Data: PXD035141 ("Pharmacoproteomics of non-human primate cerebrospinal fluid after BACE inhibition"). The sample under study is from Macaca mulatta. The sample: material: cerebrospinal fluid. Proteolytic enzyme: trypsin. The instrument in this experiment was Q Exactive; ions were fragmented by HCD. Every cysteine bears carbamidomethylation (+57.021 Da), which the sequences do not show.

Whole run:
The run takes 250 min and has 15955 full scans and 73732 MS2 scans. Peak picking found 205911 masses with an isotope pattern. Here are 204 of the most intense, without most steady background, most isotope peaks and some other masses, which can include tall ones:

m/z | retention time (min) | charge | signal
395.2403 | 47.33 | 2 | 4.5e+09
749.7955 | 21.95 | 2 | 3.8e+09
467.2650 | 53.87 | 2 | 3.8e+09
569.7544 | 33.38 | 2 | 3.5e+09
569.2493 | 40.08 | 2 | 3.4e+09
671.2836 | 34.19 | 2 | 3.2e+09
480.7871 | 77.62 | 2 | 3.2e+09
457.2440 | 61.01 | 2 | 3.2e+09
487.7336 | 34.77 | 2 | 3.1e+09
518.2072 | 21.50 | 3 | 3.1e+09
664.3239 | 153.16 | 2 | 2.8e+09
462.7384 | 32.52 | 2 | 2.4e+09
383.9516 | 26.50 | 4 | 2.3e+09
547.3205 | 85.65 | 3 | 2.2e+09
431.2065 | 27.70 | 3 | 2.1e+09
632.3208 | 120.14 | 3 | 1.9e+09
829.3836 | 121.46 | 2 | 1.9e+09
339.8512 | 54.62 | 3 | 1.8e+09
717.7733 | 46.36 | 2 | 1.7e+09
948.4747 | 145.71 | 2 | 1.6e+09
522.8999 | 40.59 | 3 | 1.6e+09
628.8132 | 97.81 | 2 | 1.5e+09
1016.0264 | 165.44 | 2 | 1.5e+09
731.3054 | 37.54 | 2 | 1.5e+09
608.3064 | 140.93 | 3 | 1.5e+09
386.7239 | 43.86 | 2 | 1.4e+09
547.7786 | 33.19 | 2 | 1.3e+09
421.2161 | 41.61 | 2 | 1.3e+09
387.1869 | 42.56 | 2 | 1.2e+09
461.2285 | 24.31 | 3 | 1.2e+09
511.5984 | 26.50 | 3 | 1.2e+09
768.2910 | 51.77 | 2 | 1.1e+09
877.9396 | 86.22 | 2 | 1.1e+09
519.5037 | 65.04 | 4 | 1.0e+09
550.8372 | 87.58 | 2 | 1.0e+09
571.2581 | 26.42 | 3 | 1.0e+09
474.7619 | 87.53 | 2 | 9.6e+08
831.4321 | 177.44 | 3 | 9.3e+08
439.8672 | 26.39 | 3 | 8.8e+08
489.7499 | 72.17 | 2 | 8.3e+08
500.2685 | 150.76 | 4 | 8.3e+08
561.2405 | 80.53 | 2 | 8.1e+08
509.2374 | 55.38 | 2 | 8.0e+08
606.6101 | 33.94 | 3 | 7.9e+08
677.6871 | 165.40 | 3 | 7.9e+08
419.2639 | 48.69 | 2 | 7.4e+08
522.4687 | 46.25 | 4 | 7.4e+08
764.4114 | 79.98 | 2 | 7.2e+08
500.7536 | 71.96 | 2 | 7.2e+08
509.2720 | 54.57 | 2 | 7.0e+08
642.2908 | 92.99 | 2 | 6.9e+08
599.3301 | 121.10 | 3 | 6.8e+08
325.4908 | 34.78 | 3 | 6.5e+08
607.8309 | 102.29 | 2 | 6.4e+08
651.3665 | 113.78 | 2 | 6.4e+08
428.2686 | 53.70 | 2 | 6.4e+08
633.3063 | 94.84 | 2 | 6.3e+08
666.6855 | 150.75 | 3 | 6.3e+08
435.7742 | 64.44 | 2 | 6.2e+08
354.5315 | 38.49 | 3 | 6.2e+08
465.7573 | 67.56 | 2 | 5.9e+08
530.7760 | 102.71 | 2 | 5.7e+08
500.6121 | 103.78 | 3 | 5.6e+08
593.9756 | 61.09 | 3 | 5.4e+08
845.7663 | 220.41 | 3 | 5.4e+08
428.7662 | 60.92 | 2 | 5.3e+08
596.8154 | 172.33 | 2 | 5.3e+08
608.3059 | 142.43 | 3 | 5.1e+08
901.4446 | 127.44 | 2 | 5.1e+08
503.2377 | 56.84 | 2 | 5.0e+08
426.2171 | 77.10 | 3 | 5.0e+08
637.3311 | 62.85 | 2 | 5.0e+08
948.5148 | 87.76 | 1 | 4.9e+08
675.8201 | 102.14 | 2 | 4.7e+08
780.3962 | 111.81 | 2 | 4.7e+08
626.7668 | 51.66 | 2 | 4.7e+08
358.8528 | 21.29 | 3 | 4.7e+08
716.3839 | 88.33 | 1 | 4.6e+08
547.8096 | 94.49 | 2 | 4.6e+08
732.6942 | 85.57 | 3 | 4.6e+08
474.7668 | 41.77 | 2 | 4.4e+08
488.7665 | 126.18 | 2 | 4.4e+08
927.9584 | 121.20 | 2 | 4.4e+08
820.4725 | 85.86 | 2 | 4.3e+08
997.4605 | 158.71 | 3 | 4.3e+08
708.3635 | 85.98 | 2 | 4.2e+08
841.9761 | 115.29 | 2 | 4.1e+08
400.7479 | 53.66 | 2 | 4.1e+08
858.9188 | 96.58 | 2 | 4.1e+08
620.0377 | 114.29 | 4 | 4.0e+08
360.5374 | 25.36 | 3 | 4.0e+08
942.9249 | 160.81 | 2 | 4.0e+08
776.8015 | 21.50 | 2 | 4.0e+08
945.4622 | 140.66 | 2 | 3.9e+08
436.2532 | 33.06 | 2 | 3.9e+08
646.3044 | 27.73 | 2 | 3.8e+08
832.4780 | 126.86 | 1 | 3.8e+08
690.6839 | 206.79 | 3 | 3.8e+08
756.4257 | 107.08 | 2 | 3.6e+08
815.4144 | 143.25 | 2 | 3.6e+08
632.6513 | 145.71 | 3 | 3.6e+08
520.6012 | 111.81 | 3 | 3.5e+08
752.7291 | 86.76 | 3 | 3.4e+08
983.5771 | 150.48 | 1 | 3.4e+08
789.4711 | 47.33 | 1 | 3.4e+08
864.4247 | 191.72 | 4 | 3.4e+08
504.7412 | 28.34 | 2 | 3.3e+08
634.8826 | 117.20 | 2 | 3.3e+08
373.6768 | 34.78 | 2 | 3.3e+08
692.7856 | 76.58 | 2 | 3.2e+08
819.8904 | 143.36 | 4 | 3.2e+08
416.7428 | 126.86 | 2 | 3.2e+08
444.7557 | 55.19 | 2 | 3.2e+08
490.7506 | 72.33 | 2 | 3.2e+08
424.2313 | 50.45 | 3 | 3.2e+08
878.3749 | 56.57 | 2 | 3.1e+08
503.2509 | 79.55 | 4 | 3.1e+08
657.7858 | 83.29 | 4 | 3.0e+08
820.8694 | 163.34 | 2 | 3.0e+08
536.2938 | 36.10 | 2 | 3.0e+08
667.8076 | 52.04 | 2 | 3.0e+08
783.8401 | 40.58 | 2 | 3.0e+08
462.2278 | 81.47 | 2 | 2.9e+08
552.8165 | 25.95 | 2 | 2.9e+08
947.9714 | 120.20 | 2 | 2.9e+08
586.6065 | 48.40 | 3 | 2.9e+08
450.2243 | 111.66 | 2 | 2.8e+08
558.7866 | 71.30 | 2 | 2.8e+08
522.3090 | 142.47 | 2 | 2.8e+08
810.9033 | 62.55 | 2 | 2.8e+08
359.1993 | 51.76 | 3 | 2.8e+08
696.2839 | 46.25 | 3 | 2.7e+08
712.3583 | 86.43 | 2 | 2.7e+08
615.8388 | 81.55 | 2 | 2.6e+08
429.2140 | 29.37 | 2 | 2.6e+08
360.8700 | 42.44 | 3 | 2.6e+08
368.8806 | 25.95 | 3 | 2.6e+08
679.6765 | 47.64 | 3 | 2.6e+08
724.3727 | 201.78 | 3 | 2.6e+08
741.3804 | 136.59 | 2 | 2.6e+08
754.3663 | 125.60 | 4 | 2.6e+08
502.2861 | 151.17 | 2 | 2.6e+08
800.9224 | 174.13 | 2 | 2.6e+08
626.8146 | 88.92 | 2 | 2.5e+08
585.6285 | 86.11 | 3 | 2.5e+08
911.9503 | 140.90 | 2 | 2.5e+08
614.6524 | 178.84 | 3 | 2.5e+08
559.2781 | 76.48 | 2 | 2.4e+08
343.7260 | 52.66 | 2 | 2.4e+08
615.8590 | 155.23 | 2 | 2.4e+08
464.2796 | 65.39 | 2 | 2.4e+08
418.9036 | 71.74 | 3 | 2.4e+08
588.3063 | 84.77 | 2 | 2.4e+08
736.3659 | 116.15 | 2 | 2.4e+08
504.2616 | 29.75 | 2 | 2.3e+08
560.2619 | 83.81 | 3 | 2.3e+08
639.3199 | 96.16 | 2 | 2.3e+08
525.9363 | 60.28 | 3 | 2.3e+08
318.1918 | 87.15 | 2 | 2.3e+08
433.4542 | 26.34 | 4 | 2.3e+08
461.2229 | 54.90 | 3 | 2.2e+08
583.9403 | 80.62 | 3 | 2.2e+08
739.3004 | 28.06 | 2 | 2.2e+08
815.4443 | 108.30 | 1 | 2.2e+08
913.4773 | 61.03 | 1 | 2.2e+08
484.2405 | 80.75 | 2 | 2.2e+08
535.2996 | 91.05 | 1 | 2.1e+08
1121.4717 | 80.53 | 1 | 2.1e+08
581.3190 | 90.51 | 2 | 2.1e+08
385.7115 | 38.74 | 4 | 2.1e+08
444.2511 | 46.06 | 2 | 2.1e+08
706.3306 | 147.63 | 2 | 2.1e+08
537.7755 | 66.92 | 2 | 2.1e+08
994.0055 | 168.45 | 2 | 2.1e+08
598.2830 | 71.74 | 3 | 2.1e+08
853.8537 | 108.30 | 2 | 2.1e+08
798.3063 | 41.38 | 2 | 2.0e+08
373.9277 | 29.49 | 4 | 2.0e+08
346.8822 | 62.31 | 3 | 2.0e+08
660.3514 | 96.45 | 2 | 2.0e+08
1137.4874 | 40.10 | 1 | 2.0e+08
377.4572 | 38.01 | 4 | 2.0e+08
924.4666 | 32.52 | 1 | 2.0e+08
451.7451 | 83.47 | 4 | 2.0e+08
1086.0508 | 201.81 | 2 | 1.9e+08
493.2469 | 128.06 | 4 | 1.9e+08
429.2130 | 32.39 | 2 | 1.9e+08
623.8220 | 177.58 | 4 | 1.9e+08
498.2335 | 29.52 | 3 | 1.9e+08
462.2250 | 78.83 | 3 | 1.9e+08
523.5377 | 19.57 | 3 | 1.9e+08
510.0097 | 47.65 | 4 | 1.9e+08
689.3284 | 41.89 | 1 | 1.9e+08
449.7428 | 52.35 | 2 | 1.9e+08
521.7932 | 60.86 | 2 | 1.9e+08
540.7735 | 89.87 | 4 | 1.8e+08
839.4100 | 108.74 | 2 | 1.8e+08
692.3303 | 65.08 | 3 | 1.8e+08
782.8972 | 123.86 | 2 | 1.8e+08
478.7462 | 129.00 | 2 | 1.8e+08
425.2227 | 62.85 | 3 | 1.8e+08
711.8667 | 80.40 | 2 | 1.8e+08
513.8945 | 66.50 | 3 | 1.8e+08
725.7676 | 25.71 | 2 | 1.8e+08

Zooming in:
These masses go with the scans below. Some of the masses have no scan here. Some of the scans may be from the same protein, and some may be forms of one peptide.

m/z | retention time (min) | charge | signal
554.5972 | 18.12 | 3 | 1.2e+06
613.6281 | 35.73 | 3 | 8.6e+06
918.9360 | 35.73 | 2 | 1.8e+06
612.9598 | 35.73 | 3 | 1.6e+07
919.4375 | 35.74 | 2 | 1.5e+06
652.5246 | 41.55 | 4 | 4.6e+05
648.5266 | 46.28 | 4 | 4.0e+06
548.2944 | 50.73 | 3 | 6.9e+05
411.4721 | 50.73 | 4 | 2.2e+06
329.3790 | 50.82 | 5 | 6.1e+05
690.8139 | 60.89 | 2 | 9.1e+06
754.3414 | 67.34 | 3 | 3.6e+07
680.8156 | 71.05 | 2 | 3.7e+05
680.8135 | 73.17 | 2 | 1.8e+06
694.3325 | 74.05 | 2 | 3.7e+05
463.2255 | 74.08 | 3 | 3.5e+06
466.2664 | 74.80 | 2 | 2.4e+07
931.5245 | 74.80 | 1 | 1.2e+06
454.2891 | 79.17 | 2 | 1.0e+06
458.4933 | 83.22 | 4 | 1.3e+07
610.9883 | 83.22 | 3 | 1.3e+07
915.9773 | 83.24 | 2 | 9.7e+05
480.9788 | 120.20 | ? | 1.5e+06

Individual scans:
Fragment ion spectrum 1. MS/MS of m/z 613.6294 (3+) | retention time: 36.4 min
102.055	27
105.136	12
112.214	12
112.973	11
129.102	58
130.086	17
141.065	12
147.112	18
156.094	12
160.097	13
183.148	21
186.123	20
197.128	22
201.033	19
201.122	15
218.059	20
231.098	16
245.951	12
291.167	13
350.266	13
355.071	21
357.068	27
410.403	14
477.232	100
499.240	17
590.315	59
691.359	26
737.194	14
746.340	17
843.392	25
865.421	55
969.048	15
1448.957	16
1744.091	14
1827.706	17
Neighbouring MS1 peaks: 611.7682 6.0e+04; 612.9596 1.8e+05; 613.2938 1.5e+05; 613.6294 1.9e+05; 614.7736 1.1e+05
Candidate: GCGKPITEESSTLGEGSK picked at isotope +2 [90%]
From: Neural cell adhesion molecule L1-like protein (CHL1, H9FNY9)
Fragment annotation:
Imm-E	102.055
y1-H2O	129.102
y1-NH3	130.086
y1	147.112
GK internal	186.123
b2	218.059
TE internal	231.098
y3	291.167
y5	477.232
y6	590.315
y7	691.359
b8	843.392
y9	865.421

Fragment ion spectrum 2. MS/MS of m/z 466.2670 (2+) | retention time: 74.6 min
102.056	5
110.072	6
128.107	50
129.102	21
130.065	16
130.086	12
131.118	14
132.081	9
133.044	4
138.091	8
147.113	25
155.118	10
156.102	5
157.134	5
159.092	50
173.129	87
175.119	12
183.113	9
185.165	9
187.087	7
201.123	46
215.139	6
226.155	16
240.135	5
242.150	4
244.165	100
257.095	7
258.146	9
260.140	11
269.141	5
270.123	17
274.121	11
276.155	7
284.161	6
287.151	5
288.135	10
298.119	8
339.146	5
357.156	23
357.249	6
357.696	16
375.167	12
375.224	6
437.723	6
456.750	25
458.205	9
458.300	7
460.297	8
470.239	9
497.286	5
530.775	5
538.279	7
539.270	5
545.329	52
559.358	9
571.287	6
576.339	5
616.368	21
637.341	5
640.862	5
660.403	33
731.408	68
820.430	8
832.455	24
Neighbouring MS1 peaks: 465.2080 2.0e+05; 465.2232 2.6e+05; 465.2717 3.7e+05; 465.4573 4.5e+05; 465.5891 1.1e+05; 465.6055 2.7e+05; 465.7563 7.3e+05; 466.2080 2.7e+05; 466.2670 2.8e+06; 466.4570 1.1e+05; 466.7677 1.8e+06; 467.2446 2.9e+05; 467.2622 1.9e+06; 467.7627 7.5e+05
Candidate: VTWSTIPK [99%]
From: Neural cell adhesion molecule L1-like protein (CHL1, H9FNY9)
Fragment annotation:
y1-H2O	129.102
y1-NH3	130.086
y1	147.113
Imm-W	159.092
a2	173.129
b2-H2O	183.113
b2	201.123
TI internal	215.139
y2-H2O	226.155
y2	244.165
TW-CO internal	260.140
TW-H2O internal	270.123
WS internal	274.121
TW internal	288.135
TWS-H2O internal	357.156
y3	357.249
y6-NH3 2+	357.696
TWS internal	375.167
y4	458.300
y5	545.329
y6	731.408
y7	832.455

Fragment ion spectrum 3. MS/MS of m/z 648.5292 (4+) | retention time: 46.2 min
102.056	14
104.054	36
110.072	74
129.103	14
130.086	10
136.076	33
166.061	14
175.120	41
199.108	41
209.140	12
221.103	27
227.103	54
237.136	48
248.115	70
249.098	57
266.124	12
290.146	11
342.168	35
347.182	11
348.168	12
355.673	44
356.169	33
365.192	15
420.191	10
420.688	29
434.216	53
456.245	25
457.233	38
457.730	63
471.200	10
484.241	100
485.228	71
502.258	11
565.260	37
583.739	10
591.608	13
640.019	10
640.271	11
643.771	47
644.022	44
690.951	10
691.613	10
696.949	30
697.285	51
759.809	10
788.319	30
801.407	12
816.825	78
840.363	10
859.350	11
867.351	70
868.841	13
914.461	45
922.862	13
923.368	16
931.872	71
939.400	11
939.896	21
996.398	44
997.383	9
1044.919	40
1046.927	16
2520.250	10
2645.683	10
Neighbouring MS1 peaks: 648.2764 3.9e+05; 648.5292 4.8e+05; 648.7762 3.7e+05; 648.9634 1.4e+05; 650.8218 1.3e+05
Candidate: QHVHPEETGGNDRYCNMMMQR picked at isotope +1 [99%]
From: Ribonuclease 4 (RAB1, W0UVA6)
Fragment annotation:
Imm-E	102.056
Imm-M	104.054
Imm-H	110.072
Imm-Y	136.076
y1	175.120
PE-CO internal	199.108
HV-CO internal	209.140
PE internal	227.103
HV internal	237.136
b2-H2O	248.115
b2-NH3	249.098
b2	266.124
b3-H2O	347.182
b3-NH3	348.168
b6-H2O 2+	355.673
b6-NH3 2+	356.169
b3	365.192
b7-H2O 2+	420.191
b7-NH3 2+	420.688
y3	434.216
b4-H2O	484.241
b4-NH3	485.228
b4	502.258
y4	565.260
prec-H2O 4+	643.771
prec-NH3 4+	644.022
y17 3+	696.949
y17 3+ isotope	697.285
y11 2+	759.809
y12 2+	788.319
y13 2+	816.825
b7-NH3	840.363
y14 2+	867.351
y15-H2O 2+	922.862
y15-NH3 2+	923.368
y15 2+	931.872
y16 2+	996.398
y17 2+	1044.919

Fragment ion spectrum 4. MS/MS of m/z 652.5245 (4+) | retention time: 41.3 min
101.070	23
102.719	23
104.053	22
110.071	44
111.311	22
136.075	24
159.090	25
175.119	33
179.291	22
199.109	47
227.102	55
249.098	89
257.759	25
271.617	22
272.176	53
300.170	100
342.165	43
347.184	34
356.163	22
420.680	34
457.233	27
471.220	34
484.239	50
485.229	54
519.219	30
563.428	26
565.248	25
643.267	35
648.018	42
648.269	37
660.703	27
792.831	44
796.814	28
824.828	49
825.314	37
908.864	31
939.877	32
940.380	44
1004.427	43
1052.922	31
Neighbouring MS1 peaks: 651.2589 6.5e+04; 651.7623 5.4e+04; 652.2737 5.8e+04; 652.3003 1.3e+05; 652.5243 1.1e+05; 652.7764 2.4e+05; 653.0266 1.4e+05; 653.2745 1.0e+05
Candidate: QHVHPEETGGNDRYCNM(+15.99)MMQR picked at isotope +1 [35%]; else QHVHPEETGGNDRYCNMM(+15.99)MQR picked at isotope +1 [30%]; else QHVHPEETGGNDRYCNMMM(+15.99)QR picked at isotope +1 [25%]
The fragments leave the site open.
From: Ribonuclease 4 (RAB1, W0UVA6)
Fragment annotation (top candidate):
a1	101.070
Imm-M	104.053
Imm-H	110.071
Imm-Y	136.075
y1	175.119
PE-CO internal	199.109
PE internal	227.102
b2-NH3	249.098
b3-H2O	347.184
b6-NH3 2+	356.163
b4-H2O	484.239
b4-NH3	485.229
prec-NH3 4+	648.018
prec-NH3 4+ isotope	648.269
y13-CH4SO 2+	792.831
y13 2+	824.828
y15 2+	939.877
y15 2+ isotope	940.380
y17 2+	1052.922

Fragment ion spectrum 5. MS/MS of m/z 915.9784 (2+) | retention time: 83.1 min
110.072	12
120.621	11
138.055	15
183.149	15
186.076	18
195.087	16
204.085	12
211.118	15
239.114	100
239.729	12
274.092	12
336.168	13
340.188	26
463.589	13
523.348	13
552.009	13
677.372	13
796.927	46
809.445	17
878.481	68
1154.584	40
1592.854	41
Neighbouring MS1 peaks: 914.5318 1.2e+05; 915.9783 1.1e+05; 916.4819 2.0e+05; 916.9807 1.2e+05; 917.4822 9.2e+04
Candidate: THPIEVFEPGAEHIVR [90%]
From: Neural cell adhesion molecule L1-like protein (CHL1, H9FNY9)
Fragment annotation:
Imm-H	110.072
a2	211.118
b2	239.114
b3	336.168
PIE internal	340.188
b6	677.372
y14 2+	796.927
y8	878.481
y10	1154.584
y14	1592.854

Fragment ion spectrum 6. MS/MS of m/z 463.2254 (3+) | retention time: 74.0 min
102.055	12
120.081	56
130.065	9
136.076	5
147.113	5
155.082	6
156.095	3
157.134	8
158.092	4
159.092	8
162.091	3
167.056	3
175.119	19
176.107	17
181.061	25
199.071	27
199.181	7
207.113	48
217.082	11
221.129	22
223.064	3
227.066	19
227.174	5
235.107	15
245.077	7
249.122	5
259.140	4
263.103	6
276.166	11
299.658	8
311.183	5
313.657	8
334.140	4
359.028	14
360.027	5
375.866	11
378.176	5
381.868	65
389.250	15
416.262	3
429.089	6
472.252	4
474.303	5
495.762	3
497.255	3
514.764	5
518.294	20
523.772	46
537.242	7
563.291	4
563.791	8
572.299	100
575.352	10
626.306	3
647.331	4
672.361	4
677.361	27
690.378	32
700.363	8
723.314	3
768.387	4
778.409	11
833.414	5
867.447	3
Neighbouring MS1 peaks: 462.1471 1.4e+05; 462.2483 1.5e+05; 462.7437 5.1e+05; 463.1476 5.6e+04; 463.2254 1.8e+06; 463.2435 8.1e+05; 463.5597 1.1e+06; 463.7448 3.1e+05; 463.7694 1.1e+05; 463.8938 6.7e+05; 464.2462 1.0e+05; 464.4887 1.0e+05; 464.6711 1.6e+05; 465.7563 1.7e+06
Candidate: EDPGRWEELTR [99%]
From: Neural cell adhesion molecule L1-like protein (CHL1, H9FNY9)
Fragment annotation:
a1	102.055
y1-NH3	158.092
Imm-W	159.092
y1	175.119
a2	217.082
b2-H2O	227.066
b2	245.077
y2-NH3	259.140
y2	276.166
PGR internal	311.183
y9 3+	381.868
y3	389.250
y8-H2O 2+	514.764
y4	518.294
y8 2+	523.772
b5-H2O	537.242
y9-H2O 2+	563.291
y9-NH3 2+	563.791
y9 2+	572.299
PGRWE internal	626.306
y5	647.331
b6-H2O	723.314
y6	833.414

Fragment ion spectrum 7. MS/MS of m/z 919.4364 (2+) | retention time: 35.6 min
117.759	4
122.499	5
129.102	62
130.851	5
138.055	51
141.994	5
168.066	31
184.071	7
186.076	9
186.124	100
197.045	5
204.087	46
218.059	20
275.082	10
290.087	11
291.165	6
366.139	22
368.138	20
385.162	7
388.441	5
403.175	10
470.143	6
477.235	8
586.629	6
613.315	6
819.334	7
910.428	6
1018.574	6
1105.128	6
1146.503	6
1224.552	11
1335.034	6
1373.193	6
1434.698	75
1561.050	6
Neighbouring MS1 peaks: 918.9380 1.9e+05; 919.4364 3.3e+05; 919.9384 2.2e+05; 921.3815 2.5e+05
Candidate: GCGKPITEESSTLGEGSK picked at isotope +1 [90%]
From: Neural cell adhesion molecule L1-like protein (CHL1, H9FNY9)
Fragment annotation:
y1-H2O	129.102
b2	218.059
b3	275.082
y3	291.165
b4-H2O	385.162
b4	403.175
y5	477.235
b6	613.315
prec-NH3 2+	910.428
b11	1146.503
y12	1224.552
y14	1434.698

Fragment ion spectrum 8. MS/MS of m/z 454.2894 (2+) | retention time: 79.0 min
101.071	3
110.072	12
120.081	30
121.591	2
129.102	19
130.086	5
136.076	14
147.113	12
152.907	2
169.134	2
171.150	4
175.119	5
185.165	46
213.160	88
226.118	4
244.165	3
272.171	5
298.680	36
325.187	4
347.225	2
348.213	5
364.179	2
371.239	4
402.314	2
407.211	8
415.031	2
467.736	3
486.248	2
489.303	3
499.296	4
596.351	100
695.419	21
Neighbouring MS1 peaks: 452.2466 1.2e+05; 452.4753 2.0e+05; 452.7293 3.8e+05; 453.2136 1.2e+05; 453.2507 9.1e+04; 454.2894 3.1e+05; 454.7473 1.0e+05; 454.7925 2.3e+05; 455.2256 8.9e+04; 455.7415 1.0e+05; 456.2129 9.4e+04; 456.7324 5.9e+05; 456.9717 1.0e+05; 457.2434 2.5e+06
Candidate: VLVPQVPR [99%]
From: Alpha-1,6-mannosyl-glycoprotein 2-beta-N-acetylglucosaminyltransferase (MGAT2, G7MXP7)
Fragment annotation:
Imm-Q	101.071
y1	175.119
a2	185.165
b2	213.160
PQ internal	226.118
y2	272.171
y5 2+	298.680
VPQ internal	325.187
y6 2+	348.213
y3	371.239
y4	499.296
y5	596.351
y6	695.419

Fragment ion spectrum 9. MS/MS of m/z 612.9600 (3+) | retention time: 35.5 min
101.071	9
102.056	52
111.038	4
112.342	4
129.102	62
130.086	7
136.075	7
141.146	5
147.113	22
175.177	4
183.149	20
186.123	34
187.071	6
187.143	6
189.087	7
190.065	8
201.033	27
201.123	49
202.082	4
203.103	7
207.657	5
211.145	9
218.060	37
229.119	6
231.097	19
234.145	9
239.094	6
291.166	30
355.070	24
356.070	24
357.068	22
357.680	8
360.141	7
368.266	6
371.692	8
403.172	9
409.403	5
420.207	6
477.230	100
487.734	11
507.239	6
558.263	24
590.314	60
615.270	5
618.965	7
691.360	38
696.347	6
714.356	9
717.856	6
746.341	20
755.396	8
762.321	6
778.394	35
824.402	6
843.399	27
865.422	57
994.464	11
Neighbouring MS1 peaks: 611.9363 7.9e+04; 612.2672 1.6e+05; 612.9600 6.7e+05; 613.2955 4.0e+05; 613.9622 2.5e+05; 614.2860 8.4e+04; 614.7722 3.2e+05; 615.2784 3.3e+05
Candidate: GCGKPITEESSTLGEGSK [99%]
From: Neural cell adhesion molecule L1-like protein (CHL1, H9FNY9)
Fragment annotation:
Imm-E	102.056
y1-H2O	129.102
y1-NH3	130.086
y1	147.113
PI-CO internal	183.149
GK internal	186.123
GE internal	187.071
ST internal	189.087
a2	190.065
TE-CO internal	203.103
PI internal	211.145
b2	218.060
TE internal	231.097
y2	234.145
y3	291.166
b7 2+	357.680
TEE internal	360.141
b4	403.172
y4	420.207
y5	477.230
y6	590.314
b12-H2O 2+	615.270
y7	691.360
b7-H2O	696.347
b7	714.356
y14 2+	717.856
y8	778.394
b8	843.399
y9	865.422
y10	994.464

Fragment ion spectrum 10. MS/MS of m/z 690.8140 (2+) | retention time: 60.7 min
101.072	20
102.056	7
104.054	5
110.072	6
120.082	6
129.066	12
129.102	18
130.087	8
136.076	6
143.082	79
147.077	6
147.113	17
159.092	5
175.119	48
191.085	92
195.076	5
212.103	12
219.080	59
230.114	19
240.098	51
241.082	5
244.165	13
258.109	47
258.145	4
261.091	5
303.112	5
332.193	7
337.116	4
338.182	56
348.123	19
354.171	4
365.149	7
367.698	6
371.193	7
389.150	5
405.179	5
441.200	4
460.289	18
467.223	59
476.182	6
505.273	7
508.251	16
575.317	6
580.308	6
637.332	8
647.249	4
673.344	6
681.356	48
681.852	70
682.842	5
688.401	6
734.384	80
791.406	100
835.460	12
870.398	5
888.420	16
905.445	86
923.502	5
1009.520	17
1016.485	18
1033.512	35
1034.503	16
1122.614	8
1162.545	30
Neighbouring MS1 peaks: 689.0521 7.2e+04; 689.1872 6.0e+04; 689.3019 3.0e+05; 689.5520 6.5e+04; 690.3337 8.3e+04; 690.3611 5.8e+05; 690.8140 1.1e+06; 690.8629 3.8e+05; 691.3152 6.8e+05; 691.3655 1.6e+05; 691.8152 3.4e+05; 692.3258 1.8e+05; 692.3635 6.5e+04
Candidate: SMEQNGPGLEYR [99%]
From: Neural cell adhesion molecule L1-like protein (CHL1, H9FNY9)
Fragment annotation:
Imm-Q	101.072
Imm-E	102.056
Imm-M	104.054
Imm-Y	136.076
y1	175.119
a2	191.085
GPG internal	212.103
b2	219.080
ME internal	261.091
y2	338.182
b3	348.123
y6 2+	367.698
MEQ internal	389.150
y3	467.223
b4	476.182
y9-H2O 2+	508.251
y4	580.308
y5	637.332
b6	647.249
y6	734.384
y7	791.406
y8-NH3	888.420
y8	905.445
y9-NH3	1016.485
y9	1033.512
y10	1162.545
Likely co-fragmented peptide: QELSSFIDKGQK (2+), giving y1 147.113, b2 258.109, y3 332.193, b3 371.193, y4 460.289, y5 575.317, y6 688.401, y10 1122.614

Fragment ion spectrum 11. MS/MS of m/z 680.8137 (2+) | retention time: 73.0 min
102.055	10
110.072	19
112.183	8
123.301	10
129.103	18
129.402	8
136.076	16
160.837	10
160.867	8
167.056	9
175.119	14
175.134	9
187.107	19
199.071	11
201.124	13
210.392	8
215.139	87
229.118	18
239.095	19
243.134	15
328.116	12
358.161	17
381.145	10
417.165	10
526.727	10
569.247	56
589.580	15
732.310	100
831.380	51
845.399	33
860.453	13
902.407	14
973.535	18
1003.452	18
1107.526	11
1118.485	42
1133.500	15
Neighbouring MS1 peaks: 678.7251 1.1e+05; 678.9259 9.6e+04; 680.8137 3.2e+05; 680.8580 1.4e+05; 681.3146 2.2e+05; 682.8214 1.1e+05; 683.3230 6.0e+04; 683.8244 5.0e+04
Candidate: LEDTAVYYCAR [99%]
From: Ig-like domain-containing protein (EGK_21395, G8F1Q1)
Fragment annotation:
Imm-E	102.055
Imm-Y	136.076
y1	175.119
a2	215.139
b2	243.134
b3	358.161
y4	569.247
y5	732.310
y6	831.380
y7	902.407
y8	1003.452
y9	1118.485

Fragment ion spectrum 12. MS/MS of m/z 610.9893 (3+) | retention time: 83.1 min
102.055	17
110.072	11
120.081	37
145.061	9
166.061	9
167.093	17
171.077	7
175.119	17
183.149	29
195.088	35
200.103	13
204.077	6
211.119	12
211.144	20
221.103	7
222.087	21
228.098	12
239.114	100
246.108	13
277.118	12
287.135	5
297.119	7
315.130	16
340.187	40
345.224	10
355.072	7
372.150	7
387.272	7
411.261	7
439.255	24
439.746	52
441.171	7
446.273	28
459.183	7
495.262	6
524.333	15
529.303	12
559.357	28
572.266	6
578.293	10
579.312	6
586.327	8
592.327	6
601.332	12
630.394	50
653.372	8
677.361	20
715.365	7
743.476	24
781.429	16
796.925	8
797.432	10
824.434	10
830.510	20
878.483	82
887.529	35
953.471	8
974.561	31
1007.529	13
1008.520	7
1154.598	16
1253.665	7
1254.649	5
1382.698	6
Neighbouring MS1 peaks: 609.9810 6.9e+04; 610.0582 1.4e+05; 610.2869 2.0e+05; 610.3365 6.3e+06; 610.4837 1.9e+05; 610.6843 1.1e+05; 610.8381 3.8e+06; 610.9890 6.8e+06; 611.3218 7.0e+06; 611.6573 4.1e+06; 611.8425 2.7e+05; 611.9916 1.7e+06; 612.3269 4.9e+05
Same neutral mass as scan 5, in a different charge state and at about the same time. The peaks in common include that scan's b2, b6, y8, y10 and y14 2+.
Candidate: THPIEVFEPGAEHIVR [99%]
From: Neural cell adhesion molecule L1-like protein (CHL1, H9FNY9)
Fragment annotation:
Imm-E	102.055
Imm-H	110.072
Imm-F	120.081
y1	175.119
PI-CO internal	183.149
a2	211.119
PI internal	211.144
b2-H2O	221.103
b2	239.114
FE internal	277.118
PIE internal	340.187
y3	387.272
PIEV internal	439.255
y8 2+	439.746
y9-H2O 2+	495.262
y4	524.333
b5	578.293
PIEVF internal	586.327
y5	653.372
b6	677.361
PIEVFE internal	715.365
y7	781.429
y14 2+	796.925
y14 2+ isotope	797.432
b7	824.434
y8	878.483
b8	953.471
y9	1007.529
y10	1154.598
y11	1253.665
y12	1382.698

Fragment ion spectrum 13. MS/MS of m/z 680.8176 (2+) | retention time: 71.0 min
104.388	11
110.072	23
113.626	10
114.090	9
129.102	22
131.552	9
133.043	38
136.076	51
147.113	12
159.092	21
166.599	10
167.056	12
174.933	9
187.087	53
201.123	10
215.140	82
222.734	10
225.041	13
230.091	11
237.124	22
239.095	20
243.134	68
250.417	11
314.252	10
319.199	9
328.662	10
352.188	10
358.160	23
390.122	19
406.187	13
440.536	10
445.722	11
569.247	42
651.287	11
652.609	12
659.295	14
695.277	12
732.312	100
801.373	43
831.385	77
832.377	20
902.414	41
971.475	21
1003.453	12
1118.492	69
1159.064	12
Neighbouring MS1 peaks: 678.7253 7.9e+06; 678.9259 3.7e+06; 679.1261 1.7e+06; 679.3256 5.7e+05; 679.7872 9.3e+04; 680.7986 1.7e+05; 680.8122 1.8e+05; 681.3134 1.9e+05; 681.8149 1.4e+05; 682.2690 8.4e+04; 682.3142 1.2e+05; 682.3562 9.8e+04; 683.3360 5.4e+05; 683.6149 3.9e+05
The same precursor as scan 11, but 2 min earlier. Recurring here: that scan's b2, b3, y4, y5, y6, y7, y8 and y9.
Candidate: LEDTAVYYCAR [90%]
From: Ig-like domain-containing protein (EGK_21395, G8F1Q1)
Fragment annotation:
Imm-C(cam)	133.043
Imm-Y	136.076
a2	215.140
b2	243.134
b3	358.160
y3	406.187
y4	569.247
y5	732.312
y6	831.385
y7	902.414
y8	1003.453
y9	1118.492

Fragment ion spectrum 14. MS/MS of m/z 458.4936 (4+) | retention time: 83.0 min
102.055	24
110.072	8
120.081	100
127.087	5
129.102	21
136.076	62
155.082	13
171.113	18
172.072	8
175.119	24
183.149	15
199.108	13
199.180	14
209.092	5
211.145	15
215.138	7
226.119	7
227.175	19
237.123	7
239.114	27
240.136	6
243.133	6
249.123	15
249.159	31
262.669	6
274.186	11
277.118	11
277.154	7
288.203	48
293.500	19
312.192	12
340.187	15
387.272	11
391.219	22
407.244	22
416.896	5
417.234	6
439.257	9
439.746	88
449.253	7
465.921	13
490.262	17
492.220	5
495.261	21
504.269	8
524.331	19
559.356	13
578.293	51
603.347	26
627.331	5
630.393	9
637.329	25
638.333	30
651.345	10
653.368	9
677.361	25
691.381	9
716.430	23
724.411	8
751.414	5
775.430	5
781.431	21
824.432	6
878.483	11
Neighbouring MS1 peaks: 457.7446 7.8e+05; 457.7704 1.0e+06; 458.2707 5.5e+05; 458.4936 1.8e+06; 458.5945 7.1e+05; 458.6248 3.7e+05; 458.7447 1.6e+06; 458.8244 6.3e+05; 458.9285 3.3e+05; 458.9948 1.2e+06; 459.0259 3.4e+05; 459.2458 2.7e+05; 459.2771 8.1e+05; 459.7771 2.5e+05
The same neutral mass as scan 12, in a different charge state and at about the same time. The peaks in common include that scan's b7, y1, y3, y4, y5, y7, y8 and y8 2+.
Candidate: THPIEVFEPGAEHIVR [99%]
From: Neural cell adhesion molecule L1-like protein (CHL1, H9FNY9)
Fragment annotation:
Imm-E	102.055
Imm-H	110.072
Imm-F	120.081
PG-CO internal	127.087
PG internal	155.082
y1	175.119
PI-CO internal	183.149
PI internal	211.145
IE-CO internal	215.138
PGA internal	226.119
b2	239.114
IE internal	243.133
FE-CO internal	249.123
y4 2+	262.669
y2	274.186
FE internal	277.118
y8 3+	293.500
PIE internal	340.187
y3	387.272
y7 2+	391.219
PIEV internal	439.257
y8 2+	439.746
b4	449.253
PGAEH internal	492.220
y9-H2O 2+	495.261
y9 2+	504.269
y4	524.331
b5	578.293
y11 2+	627.331
y5	653.368
b6	677.361
y6	724.411
y7	781.431
b7	824.432
y8	878.483

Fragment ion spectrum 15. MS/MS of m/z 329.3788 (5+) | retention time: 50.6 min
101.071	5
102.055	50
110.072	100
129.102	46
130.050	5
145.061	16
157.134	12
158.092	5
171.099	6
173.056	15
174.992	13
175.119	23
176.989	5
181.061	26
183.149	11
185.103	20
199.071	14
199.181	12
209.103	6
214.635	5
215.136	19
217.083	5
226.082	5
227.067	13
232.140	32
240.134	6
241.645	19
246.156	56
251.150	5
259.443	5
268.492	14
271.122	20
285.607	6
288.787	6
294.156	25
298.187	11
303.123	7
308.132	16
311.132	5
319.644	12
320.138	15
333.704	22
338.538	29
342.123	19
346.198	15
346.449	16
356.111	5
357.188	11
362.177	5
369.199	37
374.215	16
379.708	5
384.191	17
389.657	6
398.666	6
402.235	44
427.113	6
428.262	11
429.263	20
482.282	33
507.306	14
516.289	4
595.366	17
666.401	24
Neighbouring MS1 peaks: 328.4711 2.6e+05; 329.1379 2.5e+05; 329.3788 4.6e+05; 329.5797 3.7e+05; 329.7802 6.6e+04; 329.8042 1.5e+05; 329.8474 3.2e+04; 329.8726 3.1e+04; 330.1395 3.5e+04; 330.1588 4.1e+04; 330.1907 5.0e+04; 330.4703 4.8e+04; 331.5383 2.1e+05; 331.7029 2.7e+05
Candidate: QDEEKPLHALLHGR [99%]
From: Insulin-like growth factor-binding protein 5 (IGFBP5, F6YKJ0)
Fragment annotation:
a1	101.071
Imm-E	102.055
Imm-H	110.072
y1-NH3	158.092
y1	175.119
y3 2+	185.103
HA internal	209.103
b2-H2O	226.082
b2-NH3	227.067
y2	232.140
y4 2+	241.645
LH internal	251.150
y7 3+	268.492
y5 2+	298.187
y6 2+	333.704
y9 3+	338.538
b3-NH3	356.111
y3	369.199
y7 2+	402.235
y4	482.282
y9 2+	507.306
y5	595.366
y6	666.401

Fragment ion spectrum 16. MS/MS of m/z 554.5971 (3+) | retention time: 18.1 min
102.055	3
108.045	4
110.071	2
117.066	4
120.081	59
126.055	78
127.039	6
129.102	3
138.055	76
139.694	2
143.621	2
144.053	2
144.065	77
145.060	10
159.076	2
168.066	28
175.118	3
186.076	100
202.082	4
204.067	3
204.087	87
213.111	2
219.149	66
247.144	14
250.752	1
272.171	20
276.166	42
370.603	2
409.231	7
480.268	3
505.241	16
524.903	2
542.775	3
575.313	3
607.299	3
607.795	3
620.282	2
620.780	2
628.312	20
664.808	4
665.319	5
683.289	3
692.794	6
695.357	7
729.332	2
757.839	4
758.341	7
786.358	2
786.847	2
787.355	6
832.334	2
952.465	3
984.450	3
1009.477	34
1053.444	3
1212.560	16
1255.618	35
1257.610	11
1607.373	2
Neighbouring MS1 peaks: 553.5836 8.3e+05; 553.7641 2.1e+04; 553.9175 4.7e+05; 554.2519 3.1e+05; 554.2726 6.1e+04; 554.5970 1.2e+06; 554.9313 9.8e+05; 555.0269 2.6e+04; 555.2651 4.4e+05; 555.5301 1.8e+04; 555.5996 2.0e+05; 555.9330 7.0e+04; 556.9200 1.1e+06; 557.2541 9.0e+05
Candidate: FVGGAENT(+406.16)AHPR [90%]
From: Insulin-like growth factor-binding protein 5 (IGFBP5, F6YKJ0)
Fragment annotation:
Imm-E	102.055
Imm-H	110.071
Imm-F	120.081
oxonium HexNAc fragment	138.055
oxonium HexNAc fragment	144.065
oxonium HexNAc-2H2O	168.066
y1	175.118
oxonium HexNAc-H2O	186.076
oxonium HexNAc	204.087
a2	219.149
b2	247.144
y2	272.171
a3	276.166
y3	409.231
y4	480.268
y10 2+	505.241
Y0 2+	628.312
y6	695.357
b8-H2O	758.341
y9	952.465
b10	984.450
y10	1009.477
Y0	1255.618

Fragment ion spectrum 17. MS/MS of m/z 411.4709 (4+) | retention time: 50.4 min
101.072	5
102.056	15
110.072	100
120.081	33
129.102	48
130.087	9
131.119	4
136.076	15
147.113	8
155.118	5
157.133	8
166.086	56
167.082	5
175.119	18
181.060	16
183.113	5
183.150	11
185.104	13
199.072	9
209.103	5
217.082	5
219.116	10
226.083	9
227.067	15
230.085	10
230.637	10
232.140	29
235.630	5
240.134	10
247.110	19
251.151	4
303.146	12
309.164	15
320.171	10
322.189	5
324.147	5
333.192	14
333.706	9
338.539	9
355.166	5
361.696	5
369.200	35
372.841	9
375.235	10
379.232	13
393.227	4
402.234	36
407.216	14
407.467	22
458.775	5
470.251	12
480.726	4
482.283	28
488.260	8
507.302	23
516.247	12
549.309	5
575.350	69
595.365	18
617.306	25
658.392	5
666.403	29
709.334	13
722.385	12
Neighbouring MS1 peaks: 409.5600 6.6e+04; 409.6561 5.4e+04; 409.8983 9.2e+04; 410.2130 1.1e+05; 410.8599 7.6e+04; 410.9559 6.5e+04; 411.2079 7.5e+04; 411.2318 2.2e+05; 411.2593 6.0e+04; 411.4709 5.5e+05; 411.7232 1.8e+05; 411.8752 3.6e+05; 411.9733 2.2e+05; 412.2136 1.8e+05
Same neutral mass as scan 15, in a different charge state and at about the same time. The peaks in common include scan 15's y3 2+, y4, y5, y6, y6 2+, y7 2+, y9 2+ and y9 3+.
Candidate: QDEEKPLHALLHGR [99%]
From: Insulin-like growth factor-binding protein 5 (IGFBP5, F6YKJ0)
Fragment annotation:
a1	101.072
Imm-E	102.056
Imm-H	110.072
y1	175.119
y3 2+	185.104
HA internal	209.103
b2-H2O	226.083
b2-NH3	227.067
y2	232.140
LH internal	251.151
LHA internal	322.189
y6 2+	333.706
y9 3+	338.539
b6-H2O 2+	355.166
y3	369.200
y7 2+	402.234
prec-NH3 4+	407.216
prec-NH3 4+ isotope	407.467
y8 2+	458.775
b8-NH3 2+	480.726
y4	482.283
y9 2+	507.302
b9-NH3 2+	516.247
y5	595.365
y6	666.403

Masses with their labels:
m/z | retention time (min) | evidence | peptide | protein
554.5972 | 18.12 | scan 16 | FVGGAENT(+406.16)AHPR | IGFBP5
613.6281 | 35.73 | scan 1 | GCGKPITEESSTLGEGSK picked at isotope +2 | CHL1
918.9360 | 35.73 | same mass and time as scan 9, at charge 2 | GCGKPITEESSTLGEGSK | CHL1
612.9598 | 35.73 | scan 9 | GCGKPITEESSTLGEGSK | CHL1
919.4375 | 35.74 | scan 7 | GCGKPITEESSTLGEGSK picked at isotope +1 | CHL1
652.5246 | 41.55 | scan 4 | QHVHPEETGGNDRYCNM(+15.99)MMQR picked at isotope +1 (site uncertain) | RAB1
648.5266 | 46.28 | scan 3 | QHVHPEETGGNDRYCNMMMQR picked at isotope +1 | RAB1
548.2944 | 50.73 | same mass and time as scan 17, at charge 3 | QDEEKPLHALLHGR | IGFBP5
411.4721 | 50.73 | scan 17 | QDEEKPLHALLHGR | IGFBP5
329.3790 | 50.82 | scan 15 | QDEEKPLHALLHGR | IGFBP5
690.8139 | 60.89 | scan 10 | SMEQNGPGLEYR | CHL1
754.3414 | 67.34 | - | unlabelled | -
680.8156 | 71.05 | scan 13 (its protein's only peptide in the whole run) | LEDTAVYYCAR | Ig-like domain-containing protein (G8F1Q1) (rests on one peptide)
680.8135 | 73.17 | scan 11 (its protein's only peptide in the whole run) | LEDTAVYYCAR | Ig-like domain-containing protein (G8F1Q1) (rests on one peptide)
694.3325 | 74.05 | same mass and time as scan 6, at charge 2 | EDPGRWEELTR | CHL1
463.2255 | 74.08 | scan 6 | EDPGRWEELTR | CHL1
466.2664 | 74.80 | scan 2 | VTWSTIPK | CHL1
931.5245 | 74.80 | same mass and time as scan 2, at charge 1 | VTWSTIPK | CHL1
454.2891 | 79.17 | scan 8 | VLVPQVPR | MGAT2
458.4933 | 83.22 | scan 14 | THPIEVFEPGAEHIVR | CHL1
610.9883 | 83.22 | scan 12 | THPIEVFEPGAEHIVR | CHL1
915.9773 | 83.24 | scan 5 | THPIEVFEPGAEHIVR | CHL1
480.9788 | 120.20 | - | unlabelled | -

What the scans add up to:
- Scans 1, 2, 5, 6, 7, 9, 10, 12 and 14: 5 peptides of Neural cell adhesion molecule L1-like protein (CHL1, H9FNY9). These scans cover residues 670-680, 753-764, 844-851, 1016-1033 and 1048-1063 of its 1225 residues.
- Scans 15, 16 and 17: 2 peptides of Insulin-like growth factor-binding protein 5 (IGFBP5, F6YKJ0). These scans cover residues 84-97 and 165-176 of its 272 residues.